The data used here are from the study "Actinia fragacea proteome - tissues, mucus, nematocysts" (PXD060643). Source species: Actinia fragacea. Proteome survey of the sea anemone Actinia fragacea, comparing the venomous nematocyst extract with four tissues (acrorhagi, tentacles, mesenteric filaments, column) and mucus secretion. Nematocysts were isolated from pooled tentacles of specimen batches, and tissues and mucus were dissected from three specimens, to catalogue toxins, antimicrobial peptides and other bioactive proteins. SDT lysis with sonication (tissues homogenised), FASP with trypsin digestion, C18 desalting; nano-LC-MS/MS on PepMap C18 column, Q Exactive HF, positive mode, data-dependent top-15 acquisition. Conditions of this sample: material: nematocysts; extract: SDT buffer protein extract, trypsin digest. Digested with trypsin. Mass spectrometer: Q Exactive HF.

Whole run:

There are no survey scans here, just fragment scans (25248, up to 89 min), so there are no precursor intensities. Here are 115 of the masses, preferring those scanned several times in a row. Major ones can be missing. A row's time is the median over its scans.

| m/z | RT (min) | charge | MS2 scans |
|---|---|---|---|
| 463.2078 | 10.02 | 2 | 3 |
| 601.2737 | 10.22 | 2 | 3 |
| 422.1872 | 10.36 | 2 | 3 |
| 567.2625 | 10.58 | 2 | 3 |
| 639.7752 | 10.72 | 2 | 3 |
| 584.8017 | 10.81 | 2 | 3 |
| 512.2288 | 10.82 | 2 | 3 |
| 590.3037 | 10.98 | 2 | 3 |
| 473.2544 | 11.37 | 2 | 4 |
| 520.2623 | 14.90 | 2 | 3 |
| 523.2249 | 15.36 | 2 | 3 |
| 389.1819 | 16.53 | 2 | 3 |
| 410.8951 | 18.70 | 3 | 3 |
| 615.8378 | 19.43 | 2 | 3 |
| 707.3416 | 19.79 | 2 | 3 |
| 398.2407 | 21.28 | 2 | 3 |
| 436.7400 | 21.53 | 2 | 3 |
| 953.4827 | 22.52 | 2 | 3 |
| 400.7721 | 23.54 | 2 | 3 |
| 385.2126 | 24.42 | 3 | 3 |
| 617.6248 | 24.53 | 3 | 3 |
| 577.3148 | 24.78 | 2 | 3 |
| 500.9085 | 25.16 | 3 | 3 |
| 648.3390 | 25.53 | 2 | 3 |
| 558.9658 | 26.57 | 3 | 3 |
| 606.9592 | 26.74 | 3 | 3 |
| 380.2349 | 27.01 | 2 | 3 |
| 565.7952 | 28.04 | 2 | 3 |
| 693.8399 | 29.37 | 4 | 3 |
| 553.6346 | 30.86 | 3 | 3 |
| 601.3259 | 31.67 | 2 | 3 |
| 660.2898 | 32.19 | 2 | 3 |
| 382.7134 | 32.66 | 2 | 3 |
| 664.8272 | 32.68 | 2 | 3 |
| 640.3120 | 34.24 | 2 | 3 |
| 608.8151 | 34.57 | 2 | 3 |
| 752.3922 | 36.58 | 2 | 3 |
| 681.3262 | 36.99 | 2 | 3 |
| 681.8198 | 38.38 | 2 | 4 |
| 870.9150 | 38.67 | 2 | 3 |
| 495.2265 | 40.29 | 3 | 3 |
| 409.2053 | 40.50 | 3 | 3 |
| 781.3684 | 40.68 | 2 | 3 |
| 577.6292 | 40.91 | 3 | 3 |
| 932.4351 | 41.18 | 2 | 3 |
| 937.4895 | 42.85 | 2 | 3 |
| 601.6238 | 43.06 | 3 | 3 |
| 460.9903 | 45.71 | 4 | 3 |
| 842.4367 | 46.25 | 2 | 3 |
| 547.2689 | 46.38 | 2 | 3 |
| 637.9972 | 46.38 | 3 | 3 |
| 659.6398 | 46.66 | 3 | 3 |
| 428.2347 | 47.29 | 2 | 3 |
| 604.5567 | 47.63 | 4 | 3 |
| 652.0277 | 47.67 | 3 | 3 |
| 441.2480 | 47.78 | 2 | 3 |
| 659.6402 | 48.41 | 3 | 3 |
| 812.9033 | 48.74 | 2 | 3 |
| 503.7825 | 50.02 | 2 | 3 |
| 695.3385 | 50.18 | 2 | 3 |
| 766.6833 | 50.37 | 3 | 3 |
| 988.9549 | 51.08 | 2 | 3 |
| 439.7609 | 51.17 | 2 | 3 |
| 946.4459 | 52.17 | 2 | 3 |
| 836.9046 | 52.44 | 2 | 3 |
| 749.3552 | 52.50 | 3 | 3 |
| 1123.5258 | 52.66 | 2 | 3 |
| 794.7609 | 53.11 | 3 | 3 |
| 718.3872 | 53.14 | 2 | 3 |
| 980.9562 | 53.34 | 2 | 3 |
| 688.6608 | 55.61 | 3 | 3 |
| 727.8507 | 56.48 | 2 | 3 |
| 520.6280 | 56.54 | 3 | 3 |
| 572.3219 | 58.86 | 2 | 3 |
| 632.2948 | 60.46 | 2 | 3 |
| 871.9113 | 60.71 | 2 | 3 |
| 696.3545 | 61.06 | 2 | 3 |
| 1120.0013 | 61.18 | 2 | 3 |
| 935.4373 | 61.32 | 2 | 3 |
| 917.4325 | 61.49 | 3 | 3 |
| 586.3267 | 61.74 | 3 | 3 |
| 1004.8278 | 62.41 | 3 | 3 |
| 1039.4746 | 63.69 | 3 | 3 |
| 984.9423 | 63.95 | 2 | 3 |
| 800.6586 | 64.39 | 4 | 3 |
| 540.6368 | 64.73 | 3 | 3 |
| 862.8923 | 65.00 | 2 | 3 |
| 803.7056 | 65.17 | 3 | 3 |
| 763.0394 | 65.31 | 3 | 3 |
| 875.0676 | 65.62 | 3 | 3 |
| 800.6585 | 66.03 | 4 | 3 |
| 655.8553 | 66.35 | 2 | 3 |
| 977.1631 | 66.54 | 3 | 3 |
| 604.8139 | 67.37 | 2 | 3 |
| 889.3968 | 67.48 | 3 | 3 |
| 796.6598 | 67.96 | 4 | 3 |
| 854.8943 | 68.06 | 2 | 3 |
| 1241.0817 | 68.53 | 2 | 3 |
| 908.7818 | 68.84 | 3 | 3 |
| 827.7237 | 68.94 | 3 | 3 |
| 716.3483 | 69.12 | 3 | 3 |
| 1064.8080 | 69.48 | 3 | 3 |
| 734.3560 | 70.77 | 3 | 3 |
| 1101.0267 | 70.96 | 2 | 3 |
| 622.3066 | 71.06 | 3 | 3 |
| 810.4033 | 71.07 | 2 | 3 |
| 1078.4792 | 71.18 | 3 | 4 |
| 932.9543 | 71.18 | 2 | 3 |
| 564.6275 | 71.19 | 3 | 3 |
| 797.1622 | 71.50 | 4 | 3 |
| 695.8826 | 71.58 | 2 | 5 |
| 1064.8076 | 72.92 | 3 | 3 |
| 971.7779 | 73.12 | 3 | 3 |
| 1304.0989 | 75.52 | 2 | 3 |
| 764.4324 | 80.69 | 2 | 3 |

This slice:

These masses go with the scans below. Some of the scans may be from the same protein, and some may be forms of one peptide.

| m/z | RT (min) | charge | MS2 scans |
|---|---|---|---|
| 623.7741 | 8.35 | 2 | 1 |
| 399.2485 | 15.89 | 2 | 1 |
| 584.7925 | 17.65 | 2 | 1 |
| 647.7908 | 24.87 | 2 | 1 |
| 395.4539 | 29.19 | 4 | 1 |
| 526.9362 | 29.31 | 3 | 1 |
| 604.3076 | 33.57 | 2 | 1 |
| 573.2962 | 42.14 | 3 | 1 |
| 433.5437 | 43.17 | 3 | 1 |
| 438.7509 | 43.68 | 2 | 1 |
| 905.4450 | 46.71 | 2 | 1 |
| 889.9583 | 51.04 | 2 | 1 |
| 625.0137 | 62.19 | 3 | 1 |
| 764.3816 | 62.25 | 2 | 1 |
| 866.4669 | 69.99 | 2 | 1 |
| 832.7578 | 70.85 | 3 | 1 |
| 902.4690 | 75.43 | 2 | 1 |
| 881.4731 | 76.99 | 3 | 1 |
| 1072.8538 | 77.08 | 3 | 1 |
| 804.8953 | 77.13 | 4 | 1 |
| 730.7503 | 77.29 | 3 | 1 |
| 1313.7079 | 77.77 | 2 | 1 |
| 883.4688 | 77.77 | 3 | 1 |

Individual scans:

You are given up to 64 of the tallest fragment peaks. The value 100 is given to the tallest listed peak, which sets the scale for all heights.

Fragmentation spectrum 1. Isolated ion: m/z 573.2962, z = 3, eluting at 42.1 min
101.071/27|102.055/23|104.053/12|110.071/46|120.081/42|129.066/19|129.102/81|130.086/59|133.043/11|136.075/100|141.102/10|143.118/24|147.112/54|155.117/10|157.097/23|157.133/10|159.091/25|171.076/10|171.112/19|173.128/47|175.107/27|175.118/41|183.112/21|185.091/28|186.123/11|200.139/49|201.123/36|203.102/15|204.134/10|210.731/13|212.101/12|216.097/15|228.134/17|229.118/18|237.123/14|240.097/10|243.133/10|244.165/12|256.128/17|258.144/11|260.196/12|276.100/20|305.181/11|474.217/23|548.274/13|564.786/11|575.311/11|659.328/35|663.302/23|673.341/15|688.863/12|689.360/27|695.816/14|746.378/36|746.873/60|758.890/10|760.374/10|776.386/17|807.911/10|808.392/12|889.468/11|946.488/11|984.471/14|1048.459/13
Ion assignments:
m/z 147.112: y1
m/z 305.181: y3
m/z 673.341: y12++
m/z 203.102: b2
m/z 129.102: y1-H2O
m/z 130.086: y1-NH3
m/z 258.144: y5-NH3++
m/z 185.091: b2-H2O
m/z 256.128: b3-H2O
m/z 175.107: a2
m/z 110.071: immonium H
m/z 136.075: immonium Y
Potential peptides:
1. TTAVLDGDHYILNGTK, probable, 90%
From: Short-chain specific acyl-CoA dehydrogenase, mitochondrial (LOC116288799, A0A6P8H554, Actinia tenebrosa)

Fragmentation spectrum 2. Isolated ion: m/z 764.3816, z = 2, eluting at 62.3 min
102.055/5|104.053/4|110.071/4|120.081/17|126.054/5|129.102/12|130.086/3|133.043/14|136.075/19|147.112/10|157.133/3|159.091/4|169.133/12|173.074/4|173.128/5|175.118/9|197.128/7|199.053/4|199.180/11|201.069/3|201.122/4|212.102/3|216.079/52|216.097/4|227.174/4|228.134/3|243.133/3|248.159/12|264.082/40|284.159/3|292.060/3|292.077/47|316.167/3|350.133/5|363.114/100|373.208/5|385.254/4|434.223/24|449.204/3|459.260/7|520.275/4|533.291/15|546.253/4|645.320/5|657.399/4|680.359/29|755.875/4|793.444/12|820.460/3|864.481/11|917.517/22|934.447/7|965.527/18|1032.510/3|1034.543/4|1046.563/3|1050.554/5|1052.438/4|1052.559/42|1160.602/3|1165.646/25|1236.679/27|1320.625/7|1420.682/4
Ion assignments:
m/z 147.112: y1
m/z 248.159: y2
m/z 434.223: y4
m/z 533.291: y5
m/z 680.359: y6
m/z 793.444: y7
m/z 864.481: y8
m/z 965.527: y9
m/z 1052.559: y10
m/z 1165.646: y11
m/z 1236.679: y12
m/z 292.077: b2
m/z 363.114: b3
m/z 129.102: y1-H2O
m/z 130.086: y1-NH3
m/z 1034.543: y10-H2O
m/z 133.043: a1
m/z 264.082: a2
m/z 173.128: int. LS-CO
m/z 201.122: int. LS
m/z 316.167: int. MAL
m/z 373.208: int. ALST
m/z 102.055: immonium E
m/z 104.053: immonium M
m/z 120.081: immonium F
Potential peptides:
1. C[Carbamidomethyl]MALSTAIFVGETK, secure, 99%
From: methylmalonate-semialdehyde dehydrogenase (CoA acylating) (LOC116297478, A0A6P8IA40, Actinia tenebrosa)

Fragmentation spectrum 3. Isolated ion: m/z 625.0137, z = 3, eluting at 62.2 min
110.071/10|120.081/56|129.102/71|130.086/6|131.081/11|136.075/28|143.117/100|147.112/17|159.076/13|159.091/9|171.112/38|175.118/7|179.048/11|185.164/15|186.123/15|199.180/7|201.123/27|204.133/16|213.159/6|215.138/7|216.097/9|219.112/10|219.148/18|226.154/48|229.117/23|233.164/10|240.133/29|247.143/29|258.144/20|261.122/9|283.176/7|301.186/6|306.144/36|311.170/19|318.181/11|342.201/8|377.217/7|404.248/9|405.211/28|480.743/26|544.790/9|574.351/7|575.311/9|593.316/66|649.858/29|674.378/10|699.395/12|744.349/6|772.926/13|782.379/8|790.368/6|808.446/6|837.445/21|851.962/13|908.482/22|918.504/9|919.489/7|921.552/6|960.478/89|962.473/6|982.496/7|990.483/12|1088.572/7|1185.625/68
Ion assignments:
m/z 147.112: y1
m/z 204.133: y2
m/z 404.248: y4
m/z 574.351: y6
m/z 960.478: y9
m/z 480.743: y9++
m/z 1088.572: y10
m/z 544.790: y10++
m/z 1185.625: y11
m/z 593.316: y11++
m/z 649.858: y12++
m/z 699.395: y13++
m/z 772.926: y14++
m/z 808.446: y15++
m/z 851.962: y16++
m/z 171.112: b2
m/z 258.144: b3
m/z 575.311: b6
m/z 129.102: y1-H2O
m/z 130.086: y1-NH3
m/z 186.123: y2-H2O
m/z 240.133: b3-H2O
m/z 311.170: b4-H2O
m/z 143.117: a2
m/z 131.081: int. SA-CO
m/z 159.076: int. SA
m/z 185.164: int. VI-CO
m/z 201.123: int. IS
m/z 213.159: int. VI
m/z 219.112: int. AF
m/z 219.148: int. FV-CO
m/z 226.154: int. PK
m/z 247.143: int. FV
m/z 306.144: int. SAF
m/z 318.181: int. AFV
m/z 405.211: int. SAFV
m/z 120.081: immonium F
Potential peptides:
1. GISAFVIPKPC[Carbamidomethyl]EGLSLGK, secure, 99%
From: Short-chain specific acyl-CoA dehydrogenase, mitochondrial (LOC116288799, A0A6P8H554, Actinia tenebrosa)

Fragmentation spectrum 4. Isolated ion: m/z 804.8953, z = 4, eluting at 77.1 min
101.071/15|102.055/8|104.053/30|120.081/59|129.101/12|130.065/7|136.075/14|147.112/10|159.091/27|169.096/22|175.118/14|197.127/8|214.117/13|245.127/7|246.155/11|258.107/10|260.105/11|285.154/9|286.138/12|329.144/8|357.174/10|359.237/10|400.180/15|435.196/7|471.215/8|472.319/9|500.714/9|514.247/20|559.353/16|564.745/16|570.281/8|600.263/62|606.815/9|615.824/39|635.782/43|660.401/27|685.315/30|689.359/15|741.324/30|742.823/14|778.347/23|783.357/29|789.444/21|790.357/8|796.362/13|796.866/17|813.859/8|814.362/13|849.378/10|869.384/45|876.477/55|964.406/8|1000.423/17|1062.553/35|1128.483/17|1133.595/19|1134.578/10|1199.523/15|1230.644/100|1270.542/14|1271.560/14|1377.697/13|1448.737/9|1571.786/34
Ion assignments:
m/z 175.118: y1
m/z 246.155: y2
m/z 359.237: y3
m/z 472.319: y4
m/z 559.353: y5
m/z 660.401: y6
m/z 789.444: y7
m/z 876.477: y8
m/z 1062.553: y9
m/z 1133.595: y10
m/z 1230.644: y11
m/z 615.824: y11++
m/z 1377.697: y12
m/z 689.359: y12++
m/z 1448.737: y13
m/z 197.127: b2
m/z 514.247: b5
m/z 869.384: b8
m/z 1000.423: b9
m/z 1128.483: b10
m/z 1199.523: b11
m/z 1270.542: b12
m/z 606.815: y11-H2O++
m/z 169.096: int. PA
m/z 214.117: int. AAA
m/z 245.127: int. FP
m/z 258.107: int. DAA
m/z 260.105: int. MQ
m/z 285.154: int. AAAA
m/z 286.138: int. STP
m/z 329.144: int. DAAA
m/z 357.174: int. AAVD
m/z 101.071: immonium Q
m/z 102.055: immonium E
m/z 104.053: immonium M
m/z 120.081: immonium F
m/z 159.091: immonium W
Potential peptides:
1. VPESTPEEMQAAVDAAAAAFPAWSETSILAR, uncertain, 55%
2. PVESTPEEMQAAVDAAAAAFPAWSETSILAR, uncertain, 40%
These differ by one swap of neighbours.
From: methylmalonate-semialdehyde dehydrogenase (CoA acylating) (LOC116297478, A0A6P8IA40, Actinia tenebrosa), if the peptide is right

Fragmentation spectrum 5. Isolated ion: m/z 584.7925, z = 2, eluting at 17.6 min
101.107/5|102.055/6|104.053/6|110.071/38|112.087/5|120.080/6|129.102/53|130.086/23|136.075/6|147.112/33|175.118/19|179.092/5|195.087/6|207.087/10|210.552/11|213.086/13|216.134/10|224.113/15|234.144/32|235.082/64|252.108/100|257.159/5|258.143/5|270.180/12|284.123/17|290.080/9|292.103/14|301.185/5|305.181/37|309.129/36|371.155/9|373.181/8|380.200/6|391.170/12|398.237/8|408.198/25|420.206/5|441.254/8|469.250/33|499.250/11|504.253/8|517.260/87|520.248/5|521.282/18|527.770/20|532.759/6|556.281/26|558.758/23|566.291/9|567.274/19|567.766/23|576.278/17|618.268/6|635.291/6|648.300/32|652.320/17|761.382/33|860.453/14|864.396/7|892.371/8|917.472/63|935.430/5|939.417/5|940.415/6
Ion assignments:
m/z 147.112: y1
m/z 234.144: y2
m/z 305.181: y3
m/z 420.206: y4
m/z 517.260: y5
m/z 648.300: y6
m/z 761.382: y7
m/z 860.453: y8
m/z 917.472: y9
m/z 527.770: y10++
m/z 252.108: b2
m/z 309.129: b3
m/z 408.198: b4
m/z 521.282: b5
m/z 652.320: b6
m/z 864.396: b8
m/z 935.430: b9
m/z 129.102: y1-H2O
m/z 130.086: y1-NH3
m/z 216.134: y2-H2O
m/z 499.250: y5-H2O
m/z 235.082: b2-NH3
m/z 292.103: b3-NH3
m/z 391.170: b4-NH3
m/z 504.253: b5-NH3
m/z 635.291: b6-NH3
m/z 224.113: a2
m/z 380.200: a4
m/z 576.278: precursor-NH3++
m/z 195.087: int. HG
m/z 213.086: int. PD
m/z 270.180: int. GVI
m/z 284.123: int. PDA
m/z 371.155: int. PDAS
m/z 441.254: int. VIMP
m/z 101.107: immonium K
m/z 104.053: immonium M
m/z 110.071: immonium H
Potential peptides:
1. NHGVIMPDASK, secure, 99%
From: methylmalonate-semialdehyde dehydrogenase (CoA acylating) (LOC116297478, A0A6P8IA40, Actinia tenebrosa)

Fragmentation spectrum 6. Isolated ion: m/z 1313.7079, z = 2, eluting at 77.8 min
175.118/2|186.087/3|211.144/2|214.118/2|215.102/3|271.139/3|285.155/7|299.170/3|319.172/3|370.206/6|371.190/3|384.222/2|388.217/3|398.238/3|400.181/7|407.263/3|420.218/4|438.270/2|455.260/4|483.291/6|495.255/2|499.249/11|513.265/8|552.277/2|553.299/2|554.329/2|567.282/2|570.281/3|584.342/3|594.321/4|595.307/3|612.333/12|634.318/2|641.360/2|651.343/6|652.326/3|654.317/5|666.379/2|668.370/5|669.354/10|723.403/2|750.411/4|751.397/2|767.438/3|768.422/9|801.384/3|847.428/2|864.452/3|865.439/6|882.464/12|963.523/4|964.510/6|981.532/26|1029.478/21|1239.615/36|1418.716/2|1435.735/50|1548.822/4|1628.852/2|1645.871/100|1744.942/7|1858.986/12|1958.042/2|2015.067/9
Ion assignments:
m/z 175.118: y1
m/z 319.172: y3
m/z 420.218: y4
m/z 567.282: y5
m/z 654.317: y6
m/z 801.384: y7
m/z 1029.478: y9
m/z 1239.615: y11
m/z 1435.735: y13
m/z 1548.822: y14
m/z 1645.871: y15
m/z 1744.942: y16
m/z 1858.986: y17
m/z 1958.042: y18
m/z 2015.067: y19
m/z 215.102: b2
m/z 371.190: b4
m/z 499.249: b5
m/z 612.333: b6
m/z 669.354: b7
m/z 768.422: b8
m/z 882.464: b9
m/z 981.532: b10
m/z 1418.716: y13-NH3
m/z 1628.852: y15-NH3
m/z 594.321: b6-H2O
m/z 595.307: b6-NH3
m/z 651.343: b7-H2O
m/z 652.326: b7-NH3
m/z 750.411: b8-H2O
m/z 751.397: b8-NH3
m/z 864.452: b9-H2O
m/z 865.439: b9-NH3
m/z 963.523: b10-H2O
m/z 964.510: b10-NH3
m/z 584.342: a6
m/z 641.360: a7
m/z 186.087: int. GQ
m/z 211.144: int. PI
m/z 214.118: int. VN
m/z 271.139: int. GVN
m/z 285.155: int. VGQ
m/z 299.170: int. GQI
m/z 370.206: int. GVNV
m/z 384.222: int. IGVN
m/z 398.238: int. VGQI
m/z 400.181: int. DVGQ
m/z 407.263: int. VPIP
Potential peptides:
1. VDVGQIGVNVPIPVPLPMFSFTGSR, secure, 99%
From: methylmalonate-semialdehyde dehydrogenase (CoA acylating) (LOC116297478, A0A6P8IA40, Actinia tenebrosa)

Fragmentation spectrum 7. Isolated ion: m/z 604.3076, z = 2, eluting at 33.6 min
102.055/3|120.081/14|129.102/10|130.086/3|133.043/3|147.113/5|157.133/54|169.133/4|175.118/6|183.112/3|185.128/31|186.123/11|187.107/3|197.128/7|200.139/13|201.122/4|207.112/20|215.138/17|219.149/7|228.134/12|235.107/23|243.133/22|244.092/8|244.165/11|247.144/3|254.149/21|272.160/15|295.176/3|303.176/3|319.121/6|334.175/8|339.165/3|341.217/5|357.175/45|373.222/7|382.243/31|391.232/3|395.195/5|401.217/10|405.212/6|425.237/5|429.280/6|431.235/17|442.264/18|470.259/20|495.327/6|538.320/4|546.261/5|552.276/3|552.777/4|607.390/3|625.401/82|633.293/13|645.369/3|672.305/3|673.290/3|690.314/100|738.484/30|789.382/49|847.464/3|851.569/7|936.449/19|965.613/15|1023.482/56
Ion assignments:
m/z 175.118: y1
m/z 303.176: y3
m/z 431.235: y4
m/z 546.261: y5
m/z 633.293: y6
m/z 690.314: y7
m/z 789.382: y8
m/z 395.195: y8++
m/z 936.449: y9
m/z 1023.482: y10
m/z 185.128: b2
m/z 272.160: b3
m/z 672.305: y7-H2O
m/z 673.290: y7-NH3
m/z 254.149: b3-H2O
m/z 401.217: b4-H2O
m/z 157.133: a2
m/z 244.165: a3
m/z 183.112: int. IS-H2O
m/z 201.122: int. IS
m/z 207.112: int. SF-CO
m/z 219.149: int. FV-CO
m/z 235.107: int. SF
m/z 244.092: int. DQ
m/z 247.144: int. FV
m/z 334.175: int. SFV
m/z 120.081: immonium F
Potential peptides:
1. AISFVGSDQAGR, secure, 99%
From: methylmalonate-semialdehyde dehydrogenase (CoA acylating) (LOC116297478, A0A6P8IA40, Actinia tenebrosa)

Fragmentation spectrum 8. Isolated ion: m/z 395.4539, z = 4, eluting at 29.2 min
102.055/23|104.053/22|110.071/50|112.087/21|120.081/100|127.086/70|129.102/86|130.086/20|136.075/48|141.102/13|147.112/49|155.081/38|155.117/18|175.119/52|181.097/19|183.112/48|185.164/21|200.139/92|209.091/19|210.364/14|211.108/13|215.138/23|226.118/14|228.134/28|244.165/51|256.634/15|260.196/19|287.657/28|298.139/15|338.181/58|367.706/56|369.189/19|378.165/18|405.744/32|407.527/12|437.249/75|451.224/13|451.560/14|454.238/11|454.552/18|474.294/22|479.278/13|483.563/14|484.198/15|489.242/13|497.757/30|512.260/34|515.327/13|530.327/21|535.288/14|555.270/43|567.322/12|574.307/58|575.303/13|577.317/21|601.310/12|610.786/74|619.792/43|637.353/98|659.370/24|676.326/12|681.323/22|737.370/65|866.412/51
Ion assignments:
m/z 175.119: y1
m/z 338.181: y2
m/z 437.249: y3
m/z 574.307: y4
m/z 287.657: y4++
m/z 737.370: y5
m/z 369.189: y5++
m/z 866.412: y6
m/z 497.757: y7++
m/z 555.270: y8++
m/z 619.792: y9++
m/z 451.224: y10+++
m/z 489.242: y11+++
m/z 228.134: b2
m/z 610.786: y9-H2O++
m/z 211.108: b2-NH3
m/z 200.139: a2
m/z 102.055: immonium E
m/z 110.071: immonium H
m/z 112.087: immonium R-NH3
m/z 136.075: immonium Y
m/z 451.560: y10+++ isotope
Potential peptides:
1. INLEDKEYHVYR, secure, 99%
From: 10 kDa heat shock protein, mitochondrial (LOC116296732, A0A6P8I6K1, Actinia tenebrosa)

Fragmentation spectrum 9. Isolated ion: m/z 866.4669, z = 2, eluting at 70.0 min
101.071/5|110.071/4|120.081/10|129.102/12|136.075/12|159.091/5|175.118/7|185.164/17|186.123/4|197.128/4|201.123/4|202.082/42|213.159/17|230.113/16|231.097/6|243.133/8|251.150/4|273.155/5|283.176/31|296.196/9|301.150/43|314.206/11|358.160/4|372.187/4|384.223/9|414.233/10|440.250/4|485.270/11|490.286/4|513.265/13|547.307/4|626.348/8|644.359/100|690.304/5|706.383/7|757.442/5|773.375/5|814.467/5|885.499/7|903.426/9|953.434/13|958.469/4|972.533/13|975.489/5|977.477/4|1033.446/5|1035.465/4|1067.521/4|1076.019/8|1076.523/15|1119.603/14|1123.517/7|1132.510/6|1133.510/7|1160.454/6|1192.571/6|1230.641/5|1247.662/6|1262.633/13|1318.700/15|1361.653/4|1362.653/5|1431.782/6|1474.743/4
Ion assignments:
m/z 490.286: y4
m/z 547.307: y5
m/z 644.359: y6
m/z 757.442: y7
m/z 814.467: y8
m/z 885.499: y9
m/z 972.533: y10
m/z 1119.603: y11
m/z 1247.662: y12
m/z 1318.700: y13
m/z 1431.782: y14
m/z 202.082: b2
m/z 301.150: b3
m/z 414.233: b4
m/z 485.270: b5
m/z 975.489: b10
m/z 243.133: y2-H2O
m/z 626.348: y6-H2O
m/z 1230.641: y12-NH3
m/z 958.469: b10-NH3
m/z 273.155: a3
m/z 185.164: int. VL-CO
m/z 186.123: int. GK
m/z 213.159: int. VL
m/z 231.097: int. TE
m/z 283.176: int. PGK
m/z 384.223: int. PGKT
m/z 513.265: int. PGKTE
m/z 101.071: immonium Q
m/z 120.081: immonium F
Potential peptides:
1. SNVLAQFSAGLPGKTEL, favoured, 75%

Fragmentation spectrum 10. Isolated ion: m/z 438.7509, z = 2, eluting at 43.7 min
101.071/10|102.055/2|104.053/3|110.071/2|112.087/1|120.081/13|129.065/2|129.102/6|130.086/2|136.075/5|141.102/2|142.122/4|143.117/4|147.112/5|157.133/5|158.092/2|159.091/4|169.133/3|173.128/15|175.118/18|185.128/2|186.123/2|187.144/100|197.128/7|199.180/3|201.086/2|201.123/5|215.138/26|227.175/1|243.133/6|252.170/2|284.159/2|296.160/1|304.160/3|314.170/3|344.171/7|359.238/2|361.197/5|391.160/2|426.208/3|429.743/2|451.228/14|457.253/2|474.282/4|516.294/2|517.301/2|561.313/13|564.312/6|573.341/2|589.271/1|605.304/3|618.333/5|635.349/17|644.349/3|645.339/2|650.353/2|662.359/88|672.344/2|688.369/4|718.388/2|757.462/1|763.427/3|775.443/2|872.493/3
Ion assignments:
m/z 175.118: y1
m/z 361.197: y2
m/z 474.282: y3
m/z 561.313: y4
m/z 662.359: y5
m/z 775.443: y6
m/z 215.138: b2
m/z 158.092: y1-NH3
m/z 344.171: y2-NH3
m/z 457.253: y3-NH3
m/z 644.349: y5-H2O
m/z 645.339: y5-NH3
m/z 197.128: b2-H2O
m/z 187.144: a2
m/z 429.743: precursor-H2O++
m/z 173.128: int. SL-CO
m/z 201.123: int. SL
m/z 112.087: immonium R-NH3
m/z 159.091: immonium W
Potential peptides:
1. TITSLWR, secure, 99%
From: methylmalonate-semialdehyde dehydrogenase (CoA acylating) (LOC116297478, A0A6P8IA40, Actinia tenebrosa)

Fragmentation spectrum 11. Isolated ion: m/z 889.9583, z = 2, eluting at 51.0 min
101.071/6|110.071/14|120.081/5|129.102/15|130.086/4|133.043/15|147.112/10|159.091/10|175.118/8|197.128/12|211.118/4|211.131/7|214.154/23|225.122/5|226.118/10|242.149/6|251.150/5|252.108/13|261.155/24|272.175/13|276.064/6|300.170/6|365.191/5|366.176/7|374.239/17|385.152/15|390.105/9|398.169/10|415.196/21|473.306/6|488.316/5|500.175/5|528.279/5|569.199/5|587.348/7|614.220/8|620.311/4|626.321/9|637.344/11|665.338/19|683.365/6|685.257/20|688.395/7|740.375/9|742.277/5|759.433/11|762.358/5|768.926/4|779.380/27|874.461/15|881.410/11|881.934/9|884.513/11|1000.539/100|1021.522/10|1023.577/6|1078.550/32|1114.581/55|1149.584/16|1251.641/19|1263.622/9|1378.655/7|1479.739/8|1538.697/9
Ion assignments:
m/z 175.118: y1
m/z 488.316: y4
m/z 1000.539: y9
m/z 1114.581: y10
m/z 1251.641: y11
m/z 626.321: y11++
m/z 1479.739: y13
m/z 740.375: y13++
m/z 300.170: b2
m/z 415.196: b3
m/z 528.279: b4
m/z 665.338: b5
m/z 779.380: b6
m/z 762.358: b6-NH3
m/z 272.175: a2
m/z 637.344: a5
m/z 251.150: int. LH
m/z 252.108: int. HN
m/z 365.191: int. LHN
m/z 366.176: int. DLH
m/z 110.071: immonium H
m/z 159.091: immonium W
Potential peptides:
1. WIDLHNPATNEVITR, probable, 90%
From: methylmalonate-semialdehyde dehydrogenase (CoA acylating) (LOC116297478, A0A6P8IA40, Actinia tenebrosa)
Further peaks fit a co-eluting peptide: QLC[Carbamidomethyl]DNAGFDATNVLNK, 2+, precursor 890.42. Ions: y1 147.112, b2 242.149, y2 261.155, y3 374.239, y4 473.306, y5 587.348, y6 688.395, y7 759.433, y8 874.461, y9 1021.522, y10 1078.550, y11 1149.584, y12 1263.622, y13 1378.655

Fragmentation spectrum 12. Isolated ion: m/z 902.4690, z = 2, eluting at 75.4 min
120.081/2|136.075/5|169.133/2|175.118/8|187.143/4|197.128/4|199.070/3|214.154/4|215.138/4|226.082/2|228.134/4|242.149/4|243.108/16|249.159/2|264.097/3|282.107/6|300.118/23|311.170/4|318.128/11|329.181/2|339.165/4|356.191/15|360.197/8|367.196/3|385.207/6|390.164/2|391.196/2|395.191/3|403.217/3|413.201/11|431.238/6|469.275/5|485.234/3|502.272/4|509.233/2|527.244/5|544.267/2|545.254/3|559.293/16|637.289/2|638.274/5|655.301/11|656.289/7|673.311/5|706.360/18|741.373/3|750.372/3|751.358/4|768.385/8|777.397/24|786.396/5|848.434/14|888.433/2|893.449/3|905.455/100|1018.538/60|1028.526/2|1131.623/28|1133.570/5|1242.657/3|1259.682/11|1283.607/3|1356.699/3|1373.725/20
Ion assignments:
m/z 175.118: y1
m/z 360.197: y3
m/z 431.238: y4
m/z 502.272: y5
m/z 559.293: y6
m/z 706.360: y7
m/z 777.397: y8
m/z 848.434: y9
m/z 905.455: y10
m/z 1018.538: y11
m/z 1131.623: y12
m/z 1259.682: y13
m/z 318.128: b3
m/z 545.254: b5
m/z 673.311: b6
m/z 786.396: b7
m/z 888.433: y10-NH3
m/z 1242.657: y13-NH3
m/z 199.070: b2-H2O
m/z 300.118: b3-H2O
m/z 413.201: b4-H2O
m/z 527.244: b5-H2O
m/z 655.301: b6-H2O
m/z 656.289: b6-NH3
m/z 768.385: b7-H2O
m/z 187.143: int. TI-CO
m/z 197.128: int. TI-H2O
m/z 214.154: int. QL-CO
m/z 215.138: int. TI
m/z 228.134: int. IN
m/z 242.149: int. QL
m/z 243.108: int. NQ
m/z 311.170: int. TIN-H2O
m/z 329.181: int. TIN
m/z 356.191: int. INQ
m/z 469.275: int. INQL
m/z 120.081: immonium F
Potential peptides:
1. ESTINQLIGAAFGAAGQR, secure, 99%
From: methylmalonate-semialdehyde dehydrogenase (CoA acylating) (LOC116297478, A0A6P8IA40, Actinia tenebrosa)

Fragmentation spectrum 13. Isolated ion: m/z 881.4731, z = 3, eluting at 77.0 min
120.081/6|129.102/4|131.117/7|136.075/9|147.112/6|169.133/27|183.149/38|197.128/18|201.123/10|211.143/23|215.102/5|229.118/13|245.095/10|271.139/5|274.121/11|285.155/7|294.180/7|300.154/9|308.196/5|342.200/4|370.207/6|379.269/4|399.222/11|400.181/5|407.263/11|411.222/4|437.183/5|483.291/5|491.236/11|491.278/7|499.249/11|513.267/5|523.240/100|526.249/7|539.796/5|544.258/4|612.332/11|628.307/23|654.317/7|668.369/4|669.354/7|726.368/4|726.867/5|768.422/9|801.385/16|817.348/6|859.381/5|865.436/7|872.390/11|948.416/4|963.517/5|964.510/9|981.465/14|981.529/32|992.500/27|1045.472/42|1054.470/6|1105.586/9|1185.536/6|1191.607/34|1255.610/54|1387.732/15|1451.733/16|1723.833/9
Relative to scan 6, this peptide measures about 16.00 Da heavier. The peaks in common include that scan's b2, b5, b6, b7, b8, b10, y6 and y7. Shifted by that mass: scan 6's y9 to 1045.472, y11 to 1255.610, y13 to 1451.733.
Ion assignments:
m/z 654.317: y6
m/z 801.385: y7
m/z 948.416: y8
m/z 1045.472: y9
m/z 523.240: y9++
m/z 1255.610: y11
m/z 628.307: y11++
m/z 1451.733: y13
m/z 726.368: y13++
m/z 215.102: b2
m/z 499.249: b5
m/z 612.332: b6
m/z 669.354: b7
m/z 768.422: b8
m/z 981.529: b10
m/z 1191.607: y11-CH4SO
m/z 1387.732: y13-CH4SO
m/z 865.436: b9-NH3
m/z 963.517: b10-H2O
m/z 964.510: b10-NH3
m/z 169.133: int. VP-CO
m/z 183.149: int. PI-CO
m/z 197.128: int. VP
m/z 211.143: int. PI
m/z 245.095: int. PM[Oxidation]
m/z 271.139: int. GVN
m/z 285.155: int. VGQ
m/z 294.180: int. PVP
m/z 308.196: int. PIP
m/z 370.207: int. GVNV
m/z 400.181: int. DVGQ
m/z 407.263: int. VPIP
m/z 120.081: immonium F
m/z 726.867: y13++ isotope
Potential peptides:
1. VDVGQIGVNVPIPVPLPM[Oxidation]FSFTGSR, secure, 99%
From: methylmalonate-semialdehyde dehydrogenase (CoA acylating) (LOC116297478, A0A6P8IA40, Actinia tenebrosa)
Further peaks fit a co-eluting peptide: DLLDSILPQLYNETK, 2+, precursor 881.47. Ions: y1 147.112, b2 229.118, b3 342.200, b5 544.258, y8 992.500, y9 1105.586

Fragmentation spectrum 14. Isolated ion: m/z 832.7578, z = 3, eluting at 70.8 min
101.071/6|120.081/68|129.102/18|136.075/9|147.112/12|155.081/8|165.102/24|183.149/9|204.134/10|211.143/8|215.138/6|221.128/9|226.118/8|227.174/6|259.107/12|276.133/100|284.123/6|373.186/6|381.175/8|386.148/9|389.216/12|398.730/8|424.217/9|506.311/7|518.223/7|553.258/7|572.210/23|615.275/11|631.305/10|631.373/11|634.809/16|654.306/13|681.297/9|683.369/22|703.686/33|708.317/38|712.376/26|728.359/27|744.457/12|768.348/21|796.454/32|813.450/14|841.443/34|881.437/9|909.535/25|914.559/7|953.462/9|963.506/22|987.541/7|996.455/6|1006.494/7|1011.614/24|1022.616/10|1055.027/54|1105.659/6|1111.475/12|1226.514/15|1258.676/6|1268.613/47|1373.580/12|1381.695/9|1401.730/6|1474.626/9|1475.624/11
Ion assignments:
m/z 147.112: y1
m/z 424.217: y3
m/z 553.258: y4
m/z 654.306: y5
m/z 768.348: y6
m/z 881.437: y7
m/z 996.455: y8
m/z 1111.475: y9
m/z 1226.514: y10
m/z 1373.580: y11
m/z 1474.626: y12
m/z 683.369: b6
m/z 796.454: b7
m/z 398.730: b7++
m/z 909.535: b8
m/z 1022.616: b9
m/z 129.102: y1-H2O
m/z 226.118: b2-H2O
m/z 1105.659: b10-H2O
m/z 101.071: immonium Q
m/z 120.081: immonium F
m/z 136.075: immonium Y
m/z 1475.624: y12 isotope
Potential peptides:
1. KDTPQIIIITFDDDINTENYK, secure, 99%
From: Uncharacterized protein LOC116291996 (LOC116291996, A0A6P8HGW9, Actinia tenebrosa)

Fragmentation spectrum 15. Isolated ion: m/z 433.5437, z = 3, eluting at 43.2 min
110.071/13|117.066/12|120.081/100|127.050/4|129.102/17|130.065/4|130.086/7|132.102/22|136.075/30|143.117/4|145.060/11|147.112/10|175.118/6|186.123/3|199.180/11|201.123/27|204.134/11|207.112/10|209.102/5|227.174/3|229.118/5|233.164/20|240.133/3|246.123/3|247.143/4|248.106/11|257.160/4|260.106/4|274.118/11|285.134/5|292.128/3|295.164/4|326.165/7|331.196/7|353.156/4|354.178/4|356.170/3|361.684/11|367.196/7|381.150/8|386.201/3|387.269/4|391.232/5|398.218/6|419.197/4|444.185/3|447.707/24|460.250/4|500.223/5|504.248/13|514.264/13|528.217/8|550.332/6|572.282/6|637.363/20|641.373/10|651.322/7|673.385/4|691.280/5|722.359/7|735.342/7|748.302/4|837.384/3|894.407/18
Ion assignments:
m/z 147.112: y1
m/z 204.134: y2
m/z 367.196: y3
m/z 514.264: y4
m/z 651.322: y5
m/z 326.165: y5++
m/z 722.359: y6
m/z 361.684: y6++
m/z 837.384: y7
m/z 419.197: y7++
m/z 894.407: y8
m/z 447.707: y8++
m/z 504.248: y9++
m/z 145.060: b2
m/z 292.128: b3
m/z 129.102: y1-H2O
m/z 130.086: y1-NH3
m/z 186.123: y2-H2O
m/z 127.050: b2-H2O
m/z 274.118: b3-H2O
m/z 117.066: a2
m/z 209.102: int. AH
m/z 285.134: int. HF
m/z 356.170: int. AHF
m/z 381.150: int. GDAH
m/z 110.071: immonium H
m/z 120.081: immonium F
m/z 136.075: immonium Y
Potential peptides:
1. GSFLGDAHFYGK, secure, 99%
From: methylmalonate-semialdehyde dehydrogenase (CoA acylating) (LOC116297478, A0A6P8IA40, Actinia tenebrosa)

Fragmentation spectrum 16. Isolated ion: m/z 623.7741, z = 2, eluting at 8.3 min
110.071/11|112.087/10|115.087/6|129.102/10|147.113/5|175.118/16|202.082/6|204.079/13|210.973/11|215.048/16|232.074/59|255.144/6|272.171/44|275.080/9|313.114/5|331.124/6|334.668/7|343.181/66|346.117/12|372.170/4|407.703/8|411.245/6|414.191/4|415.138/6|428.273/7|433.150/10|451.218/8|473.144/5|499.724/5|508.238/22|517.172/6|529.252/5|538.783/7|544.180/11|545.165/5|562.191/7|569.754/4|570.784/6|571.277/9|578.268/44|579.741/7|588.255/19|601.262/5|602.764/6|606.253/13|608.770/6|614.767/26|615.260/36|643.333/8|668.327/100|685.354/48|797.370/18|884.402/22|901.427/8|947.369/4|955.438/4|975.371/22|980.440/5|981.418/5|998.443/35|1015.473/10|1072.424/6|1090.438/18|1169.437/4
Ion assignments:
m/z 175.118: y1
m/z 272.171: y2
m/z 428.273: y3
m/z 685.354: y5
m/z 343.181: y5++
m/z 407.703: y6++
m/z 901.427: y7
m/z 451.218: y7++
m/z 1015.473: y8
m/z 508.238: y8++
m/z 588.255: y9++
m/z 232.074: b2
m/z 346.117: b3
m/z 433.150: b4
m/z 562.191: b5
m/z 975.371: b8
m/z 1072.424: b9
m/z 255.144: y2-NH3
m/z 411.245: y3-NH3
m/z 571.277: y4-NH3
m/z 668.327: y5-NH3
m/z 334.668: y5-NH3++
m/z 797.370: y6-NH3
m/z 884.402: y7-NH3
m/z 998.443: y8-NH3
m/z 499.724: y8-NH3++
m/z 579.741: y9-NH3++
m/z 415.138: b4-H2O
m/z 544.180: b5-H2O
m/z 545.165: b5-NH3
m/z 204.079: a2
m/z 614.767: precursor-H2O++
m/z 615.260: precursor-NH3++
m/z 202.082: int. NS
m/z 275.080: int. C[Carbamidomethyl]N
m/z 313.114: int. NSE-H2O
m/z 331.124: int. NSE
m/z 414.191: int. PC[Carbamidomethyl]R
m/z 112.087: immonium R-NH3
Potential peptides:
1. AC[Carbamidomethyl]NSEPC[Carbamidomethyl]RPR, secure, 99%
From: A disintegrin and metalloproteinase with thrombospondin motifs adt-2-like (LOC116287402, A0A6P8H0I0, Actinia tenebrosa)

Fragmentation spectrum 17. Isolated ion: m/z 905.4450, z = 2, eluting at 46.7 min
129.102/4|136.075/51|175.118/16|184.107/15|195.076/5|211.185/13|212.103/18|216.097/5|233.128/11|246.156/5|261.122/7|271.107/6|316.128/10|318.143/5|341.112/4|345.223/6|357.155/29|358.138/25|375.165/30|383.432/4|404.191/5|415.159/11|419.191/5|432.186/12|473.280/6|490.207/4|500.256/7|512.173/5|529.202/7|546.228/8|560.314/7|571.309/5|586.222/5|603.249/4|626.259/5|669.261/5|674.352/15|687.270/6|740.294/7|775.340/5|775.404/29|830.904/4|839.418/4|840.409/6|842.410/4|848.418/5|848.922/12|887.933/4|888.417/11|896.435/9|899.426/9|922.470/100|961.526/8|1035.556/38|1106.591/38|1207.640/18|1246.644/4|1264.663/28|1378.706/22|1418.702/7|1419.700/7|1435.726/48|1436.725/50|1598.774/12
Ion assignments:
m/z 175.118: y1
m/z 246.156: y2
m/z 345.223: y3
m/z 473.280: y5
m/z 560.314: y6
m/z 674.352: y7
m/z 775.404: y8
m/z 922.470: y9
m/z 1035.556: y10
m/z 1106.591: y11
m/z 1207.640: y12
m/z 1264.663: y13
m/z 1378.706: y14
m/z 1435.726: y15
m/z 1598.774: y16
m/z 848.418: y17++
m/z 212.103: b2
m/z 375.165: b3
m/z 432.186: b4
m/z 546.228: b5
m/z 603.249: b6
m/z 775.340: b8
m/z 888.417: b9
m/z 1246.644: y13-H2O
m/z 1418.702: y15-NH3
m/z 839.418: y17-H2O++
m/z 195.076: b2-NH3
m/z 357.155: b3-H2O
m/z 358.138: b3-NH3
m/z 415.159: b4-NH3
m/z 529.202: b5-NH3
m/z 586.222: b6-NH3
m/z 687.270: b7-NH3
m/z 184.107: a2
m/z 404.191: a4
m/z 896.435: precursor-H2O++
m/z 216.097: int. TN
m/z 233.128: int. PY-CO
m/z 261.122: int. PY
m/z 318.143: int. PYG
m/z 136.075: immonium Y
m/z 1419.700: y15-NH3 isotope
m/z 1436.725: y15 isotope
Potential peptides:
1. NPYGNGTAIFTNSGAVAR, secure, 99%
From: methylmalonate-semialdehyde dehydrogenase (CoA acylating) (LOC116297478, A0A6P8IA40, Actinia tenebrosa)

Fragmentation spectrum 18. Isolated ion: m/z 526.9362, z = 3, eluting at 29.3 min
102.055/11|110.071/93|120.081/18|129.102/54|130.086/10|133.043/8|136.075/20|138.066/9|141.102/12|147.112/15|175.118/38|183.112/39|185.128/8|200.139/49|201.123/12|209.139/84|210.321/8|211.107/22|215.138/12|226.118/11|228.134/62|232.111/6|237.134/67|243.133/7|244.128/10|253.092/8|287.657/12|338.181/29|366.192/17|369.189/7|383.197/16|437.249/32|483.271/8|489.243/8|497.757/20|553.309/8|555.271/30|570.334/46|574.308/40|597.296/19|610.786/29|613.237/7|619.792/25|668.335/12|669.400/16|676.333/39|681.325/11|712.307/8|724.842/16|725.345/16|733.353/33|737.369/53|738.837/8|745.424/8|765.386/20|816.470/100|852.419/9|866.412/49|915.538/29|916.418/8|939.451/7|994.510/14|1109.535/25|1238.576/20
Same neutral mass as scan 8, at another charge and at about the same time. Shared peaks include scan 8's y4, y4++, y5, y5++, y6, y7++, y8++ and y9++.
Ion assignments:
m/z 175.118: y1
m/z 338.181: y2
m/z 437.249: y3
m/z 574.308: y4
m/z 287.657: y4++
m/z 737.369: y5
m/z 369.189: y5++
m/z 866.412: y6
m/z 994.510: y7
m/z 497.757: y7++
m/z 1109.535: y8
m/z 555.271: y8++
m/z 1238.576: y9
m/z 619.792: y9++
m/z 676.333: y10++
m/z 733.353: y11++
m/z 228.134: b2
m/z 489.243: y7-NH3++
m/z 610.786: y9-H2O++
m/z 724.842: y11-NH3++
m/z 211.107: b2-NH3
m/z 200.139: a2
m/z 209.139: int. HV-CO
m/z 215.138: int. LE-CO
m/z 237.134: int. HV
m/z 243.133: int. LE
m/z 244.128: int. DK
m/z 102.055: immonium E
m/z 110.071: immonium H
m/z 136.075: immonium Y
m/z 725.345: y11-NH3++ isotope
Potential peptides:
1. INLEDKEYHVYR, secure, 99%
From: 10 kDa heat shock protein, mitochondrial (LOC116296732, A0A6P8I6K1, Actinia tenebrosa)

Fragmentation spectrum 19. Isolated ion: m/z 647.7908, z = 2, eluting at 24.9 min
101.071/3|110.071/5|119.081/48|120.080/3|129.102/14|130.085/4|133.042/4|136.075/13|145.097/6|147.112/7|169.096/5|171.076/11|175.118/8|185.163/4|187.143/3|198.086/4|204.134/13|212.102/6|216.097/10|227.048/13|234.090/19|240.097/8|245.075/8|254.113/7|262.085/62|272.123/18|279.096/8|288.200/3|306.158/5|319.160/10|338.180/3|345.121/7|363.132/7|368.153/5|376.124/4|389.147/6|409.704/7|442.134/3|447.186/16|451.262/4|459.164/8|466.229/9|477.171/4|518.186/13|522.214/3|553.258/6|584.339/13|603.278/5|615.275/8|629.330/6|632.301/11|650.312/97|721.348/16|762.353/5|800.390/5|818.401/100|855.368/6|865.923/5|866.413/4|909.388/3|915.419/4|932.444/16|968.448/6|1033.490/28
Ion assignments:
m/z 147.112: y1
m/z 204.134: y2
m/z 319.160: y3
m/z 466.229: y4
m/z 553.258: y5
m/z 650.312: y6
m/z 721.348: y7
m/z 818.401: y8
m/z 409.704: y8++
m/z 932.444: y9
m/z 1033.490: y10
m/z 262.085: b2
m/z 363.132: b3
m/z 477.171: b4
m/z 129.102: y1-H2O
m/z 130.085: y1-NH3
m/z 632.301: y6-H2O
m/z 800.390: y8-H2O
m/z 915.419: y9-NH3
m/z 345.121: b3-H2O
m/z 459.164: b4-H2O
m/z 234.090: a2
m/z 169.096: int. PA
m/z 198.086: int. TN-H2O
m/z 212.102: int. NP
m/z 216.097: int. TN
m/z 447.186: int. PSFD
m/z 615.275: int. PAPSFD
m/z 120.080: immonium F
Potential peptides:
1. SC[Propionamide]TNPAPSFDGK, favoured, 75%
From: A disintegrin and metalloproteinase with thrombospondin motifs adt-2-like (LOC116287402, A0A6P8H0I0, Actinia tenebrosa), if the peptide is right

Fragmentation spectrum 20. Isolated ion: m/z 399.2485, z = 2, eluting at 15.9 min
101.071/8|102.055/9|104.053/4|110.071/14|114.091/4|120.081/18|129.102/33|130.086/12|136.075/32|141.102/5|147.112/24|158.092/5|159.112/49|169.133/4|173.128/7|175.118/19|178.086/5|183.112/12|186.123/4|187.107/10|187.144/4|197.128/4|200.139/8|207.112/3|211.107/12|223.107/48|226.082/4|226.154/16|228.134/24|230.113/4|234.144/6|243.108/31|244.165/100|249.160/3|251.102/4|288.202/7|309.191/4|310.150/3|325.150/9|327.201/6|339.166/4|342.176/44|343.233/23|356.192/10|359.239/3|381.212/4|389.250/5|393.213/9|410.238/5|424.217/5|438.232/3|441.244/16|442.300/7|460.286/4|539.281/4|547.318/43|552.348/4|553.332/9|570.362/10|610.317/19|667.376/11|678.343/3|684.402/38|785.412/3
Ion assignments:
m/z 147.112: y1
m/z 244.165: y2
m/z 343.233: y3
m/z 442.300: y4
m/z 570.362: y5
m/z 684.402: y6
m/z 228.134: b2
m/z 356.192: b3
m/z 129.102: y1-H2O
m/z 130.086: y1-NH3
m/z 226.154: y2-H2O
m/z 553.332: y5-NH3
m/z 667.376: y6-NH3
m/z 211.107: b2-NH3
m/z 339.166: b3-NH3
m/z 438.232: b4-NH3
m/z 200.139: a2
m/z 327.201: int. QVV
m/z 342.176: int. NQV
m/z 441.244: int. NQVV
m/z 101.071: immonium Q
Potential peptides:
1. INQVVPK, secure, 99%
From: Neprilysin-like (LOC116290885, A0A6P8HBR9, Actinia tenebrosa)

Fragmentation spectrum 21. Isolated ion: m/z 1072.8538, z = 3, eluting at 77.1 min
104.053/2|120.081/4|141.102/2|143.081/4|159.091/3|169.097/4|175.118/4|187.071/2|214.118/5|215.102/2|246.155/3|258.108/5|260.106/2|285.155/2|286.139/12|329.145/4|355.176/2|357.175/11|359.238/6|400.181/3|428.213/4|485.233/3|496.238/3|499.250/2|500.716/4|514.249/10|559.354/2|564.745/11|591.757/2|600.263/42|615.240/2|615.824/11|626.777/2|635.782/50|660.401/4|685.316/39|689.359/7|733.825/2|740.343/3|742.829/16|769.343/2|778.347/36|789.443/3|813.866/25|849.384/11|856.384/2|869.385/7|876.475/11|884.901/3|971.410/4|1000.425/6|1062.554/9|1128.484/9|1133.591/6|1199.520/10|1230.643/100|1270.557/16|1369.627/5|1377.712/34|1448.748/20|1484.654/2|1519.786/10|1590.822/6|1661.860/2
Ion assignments:
m/z 175.118: y1
m/z 246.155: y2
m/z 359.238: y3
m/z 559.354: y5
m/z 660.401: y6
m/z 789.443: y7
m/z 876.475: y8
m/z 1062.554: y9
m/z 1133.591: y10
m/z 1230.643: y11
m/z 615.824: y11++
m/z 1377.712: y12
m/z 689.359: y12++
m/z 1448.748: y13
m/z 1519.786: y14
m/z 1590.822: y15
m/z 1661.860: y16
m/z 514.249: b5
m/z 740.343: b7
m/z 869.385: b8
m/z 1000.425: b9
m/z 1128.484: b10
m/z 1199.520: b11
m/z 1270.557: b12
m/z 1369.627: b13
m/z 1484.654: b14
m/z 496.238: b5-H2O
m/z 141.102: int. PA-CO
m/z 143.081: int. AA
m/z 169.097: int. PA
m/z 187.071: int. DA
m/z 214.118: int. AAA
m/z 215.102: int. VD
m/z 258.108: int. DAA
m/z 260.106: int. MQ
m/z 285.155: int. AAAA
m/z 286.139: int. STP
m/z 329.145: int. DAAA
m/z 355.176: int. PAW
m/z 357.175: int. AAVD
m/z 615.240: int. PEEMQ
m/z 104.053: immonium M
m/z 120.081: immonium F
m/z 159.091: immonium W
Potential peptides:
1. VPESTPEEMQAAVDAAAAAFPAWSETSILAR, favoured, 75%
2. PVESTPEEMQAAVDAAAAAFPAWSETSILAR, outside chance, 25%
These differ by one swap of neighbours.
From: methylmalonate-semialdehyde dehydrogenase (CoA acylating) (LOC116297478, A0A6P8IA40, Actinia tenebrosa), if the peptide is right

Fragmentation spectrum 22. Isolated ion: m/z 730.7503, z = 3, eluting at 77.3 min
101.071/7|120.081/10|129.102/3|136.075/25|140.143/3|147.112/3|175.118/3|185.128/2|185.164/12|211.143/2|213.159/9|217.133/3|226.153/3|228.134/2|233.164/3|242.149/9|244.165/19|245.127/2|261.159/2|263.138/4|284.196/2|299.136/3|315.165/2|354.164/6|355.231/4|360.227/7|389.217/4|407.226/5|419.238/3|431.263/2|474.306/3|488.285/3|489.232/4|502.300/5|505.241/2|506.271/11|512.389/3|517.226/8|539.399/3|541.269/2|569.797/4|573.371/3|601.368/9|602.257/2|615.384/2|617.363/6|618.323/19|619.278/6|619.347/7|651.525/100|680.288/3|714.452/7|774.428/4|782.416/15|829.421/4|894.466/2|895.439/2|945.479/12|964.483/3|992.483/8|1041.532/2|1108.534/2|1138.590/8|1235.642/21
Ion assignments:
m/z 147.112: y1
m/z 244.165: y2
m/z 407.226: y3
m/z 617.363: y5
m/z 894.466: y7
m/z 1041.532: y8
m/z 1138.590: y9
m/z 569.797: y9++
m/z 1235.642: y10
m/z 618.323: y10++
m/z 213.159: b2
m/z 360.227: b3
m/z 601.368: b6
m/z 714.452: b7
m/z 129.102: y1-H2O
m/z 226.153: y2-H2O
m/z 389.217: y3-H2O
m/z 502.300: y4-H2O
m/z 185.164: a2
m/z 573.371: a6
m/z 242.149: int. LAG
m/z 284.196: int. GIL
m/z 355.231: int. ILQ
m/z 431.263: int. VFLA
m/z 505.241: int. PPFY
m/z 101.071: immonium Q
m/z 120.081: immonium F
m/z 136.075: immonium Y
Potential peptides:
1. IVFLAGILQPPFYNPLYPK, secure, 99%
From: Neprilysin-like (LOC116290885, A0A6P8HBR9, Actinia tenebrosa)

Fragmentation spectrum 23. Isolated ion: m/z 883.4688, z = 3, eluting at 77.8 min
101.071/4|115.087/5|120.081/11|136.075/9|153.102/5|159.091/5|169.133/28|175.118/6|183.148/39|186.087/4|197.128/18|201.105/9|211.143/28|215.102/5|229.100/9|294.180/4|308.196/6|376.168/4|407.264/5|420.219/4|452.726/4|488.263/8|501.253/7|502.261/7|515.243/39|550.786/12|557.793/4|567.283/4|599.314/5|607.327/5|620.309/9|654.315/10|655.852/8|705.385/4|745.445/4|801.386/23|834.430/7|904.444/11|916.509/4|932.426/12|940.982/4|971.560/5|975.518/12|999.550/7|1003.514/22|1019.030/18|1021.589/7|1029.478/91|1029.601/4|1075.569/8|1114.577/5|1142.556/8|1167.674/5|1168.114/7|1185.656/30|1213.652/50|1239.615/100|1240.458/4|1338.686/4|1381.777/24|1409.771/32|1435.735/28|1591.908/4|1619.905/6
Ion assignments: none
Potential peptides: unassigned

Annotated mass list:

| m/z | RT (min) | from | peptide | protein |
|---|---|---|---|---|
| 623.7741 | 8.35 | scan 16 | AC[Carbamidomethyl]NSEPC[Carbamidomethyl]RPR | A disintegrin and metalloproteinase with thrombospondin motifs adt-2-like (A0A6P8H0I0) |
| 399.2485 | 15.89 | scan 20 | INQVVPK | Neprilysin-like (A0A6P8HBR9) |
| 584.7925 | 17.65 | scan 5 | NHGVIMPDASK | methylmalonate-semialdehyde dehydrogenase (CoA acylating) (A0A6P8IA40) |
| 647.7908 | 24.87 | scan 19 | SC[Propionamide]TNPAPSFDGK (uncertain) | A disintegrin and metalloproteinase with thrombospondin motifs adt-2-like (A0A6P8H0I0), if the peptide is right |
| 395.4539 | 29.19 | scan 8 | INLEDKEYHVYR | 10 kDa heat shock protein, mitochondrial (A0A6P8I6K1) |
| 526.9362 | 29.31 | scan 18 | INLEDKEYHVYR | 10 kDa heat shock protein, mitochondrial (A0A6P8I6K1) |
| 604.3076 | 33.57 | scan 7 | AISFVGSDQAGR | methylmalonate-semialdehyde dehydrogenase (CoA acylating) (A0A6P8IA40) |
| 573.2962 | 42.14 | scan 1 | TTAVLDGDHYILNGTK | Short-chain specific acyl-CoA dehydrogenase, mitochondrial (A0A6P8H554) |
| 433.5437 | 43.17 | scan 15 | GSFLGDAHFYGK | methylmalonate-semialdehyde dehydrogenase (CoA acylating) (A0A6P8IA40) |
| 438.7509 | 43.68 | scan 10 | TITSLWR | methylmalonate-semialdehyde dehydrogenase (CoA acylating) (A0A6P8IA40) |
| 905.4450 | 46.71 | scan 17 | NPYGNGTAIFTNSGAVAR | methylmalonate-semialdehyde dehydrogenase (CoA acylating) (A0A6P8IA40) |
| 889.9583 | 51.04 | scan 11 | WIDLHNPATNEVITR | methylmalonate-semialdehyde dehydrogenase (CoA acylating) (A0A6P8IA40) |
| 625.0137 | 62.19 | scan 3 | GISAFVIPKPC[Carbamidomethyl]EGLSLGK | Short-chain specific acyl-CoA dehydrogenase, mitochondrial (A0A6P8H554) |
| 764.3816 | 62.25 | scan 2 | C[Carbamidomethyl]MALSTAIFVGETK | methylmalonate-semialdehyde dehydrogenase (CoA acylating) (A0A6P8IA40) |
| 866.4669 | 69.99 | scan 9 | SNVLAQFSAGLPGKTEL (uncertain) | - |
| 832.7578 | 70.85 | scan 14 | KDTPQIIIITFDDDINTENYK | Uncharacterized protein LOC116291996 (A0A6P8HGW9) |
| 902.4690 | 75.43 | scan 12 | ESTINQLIGAAFGAAGQR | methylmalonate-semialdehyde dehydrogenase (CoA acylating) (A0A6P8IA40) |
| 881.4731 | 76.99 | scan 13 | VDVGQIGVNVPIPVPLPM[Oxidation]FSFTGSR | methylmalonate-semialdehyde dehydrogenase (CoA acylating) (A0A6P8IA40) |
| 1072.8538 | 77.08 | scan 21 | VPESTPEEMQAAVDAAAAAFPAWSETSILAR (uncertain) | methylmalonate-semialdehyde dehydrogenase (CoA acylating) (A0A6P8IA40), if the peptide is right |
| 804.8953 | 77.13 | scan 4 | VPESTPEEMQAAVDAAAAAFPAWSETSILAR (uncertain) | methylmalonate-semialdehyde dehydrogenase (CoA acylating) (A0A6P8IA40), if the peptide is right |
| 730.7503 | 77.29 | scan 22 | IVFLAGILQPPFYNPLYPK | Neprilysin-like (A0A6P8HBR9) |
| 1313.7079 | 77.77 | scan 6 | VDVGQIGVNVPIPVPLPMFSFTGSR | methylmalonate-semialdehyde dehydrogenase (CoA acylating) (A0A6P8IA40) |
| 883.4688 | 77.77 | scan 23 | unknown | - |

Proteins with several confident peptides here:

- Scans 1 and 3: 2 peptides of Short-chain specific acyl-CoA dehydrogenase, mitochondrial (LOC116288799, A0A6P8H554, Actinia tenebrosa). These scans cover residues 176-191 and 217-234 of its 420 residues.
- Scans 2, 5, 6, 7, 10, 11, 12, 13, 15 and 17: 9 peptides of methylmalonate-semialdehyde dehydrogenase (CoA acylating) (LOC116297478, A0A6P8IA40, Actinia tenebrosa). These scans cover residues 46-60, 246-257, 278-320, 431-448, 454-490 and 501-507 of its 524 residues. Scans 4 and 21 may belong here too.
- Scans 20 and 22: 2 peptides of Neprilysin-like (LOC116290885, A0A6P8HBR9, Actinia tenebrosa). These scans cover residues 203-209 and 569-587 of its 763 residues.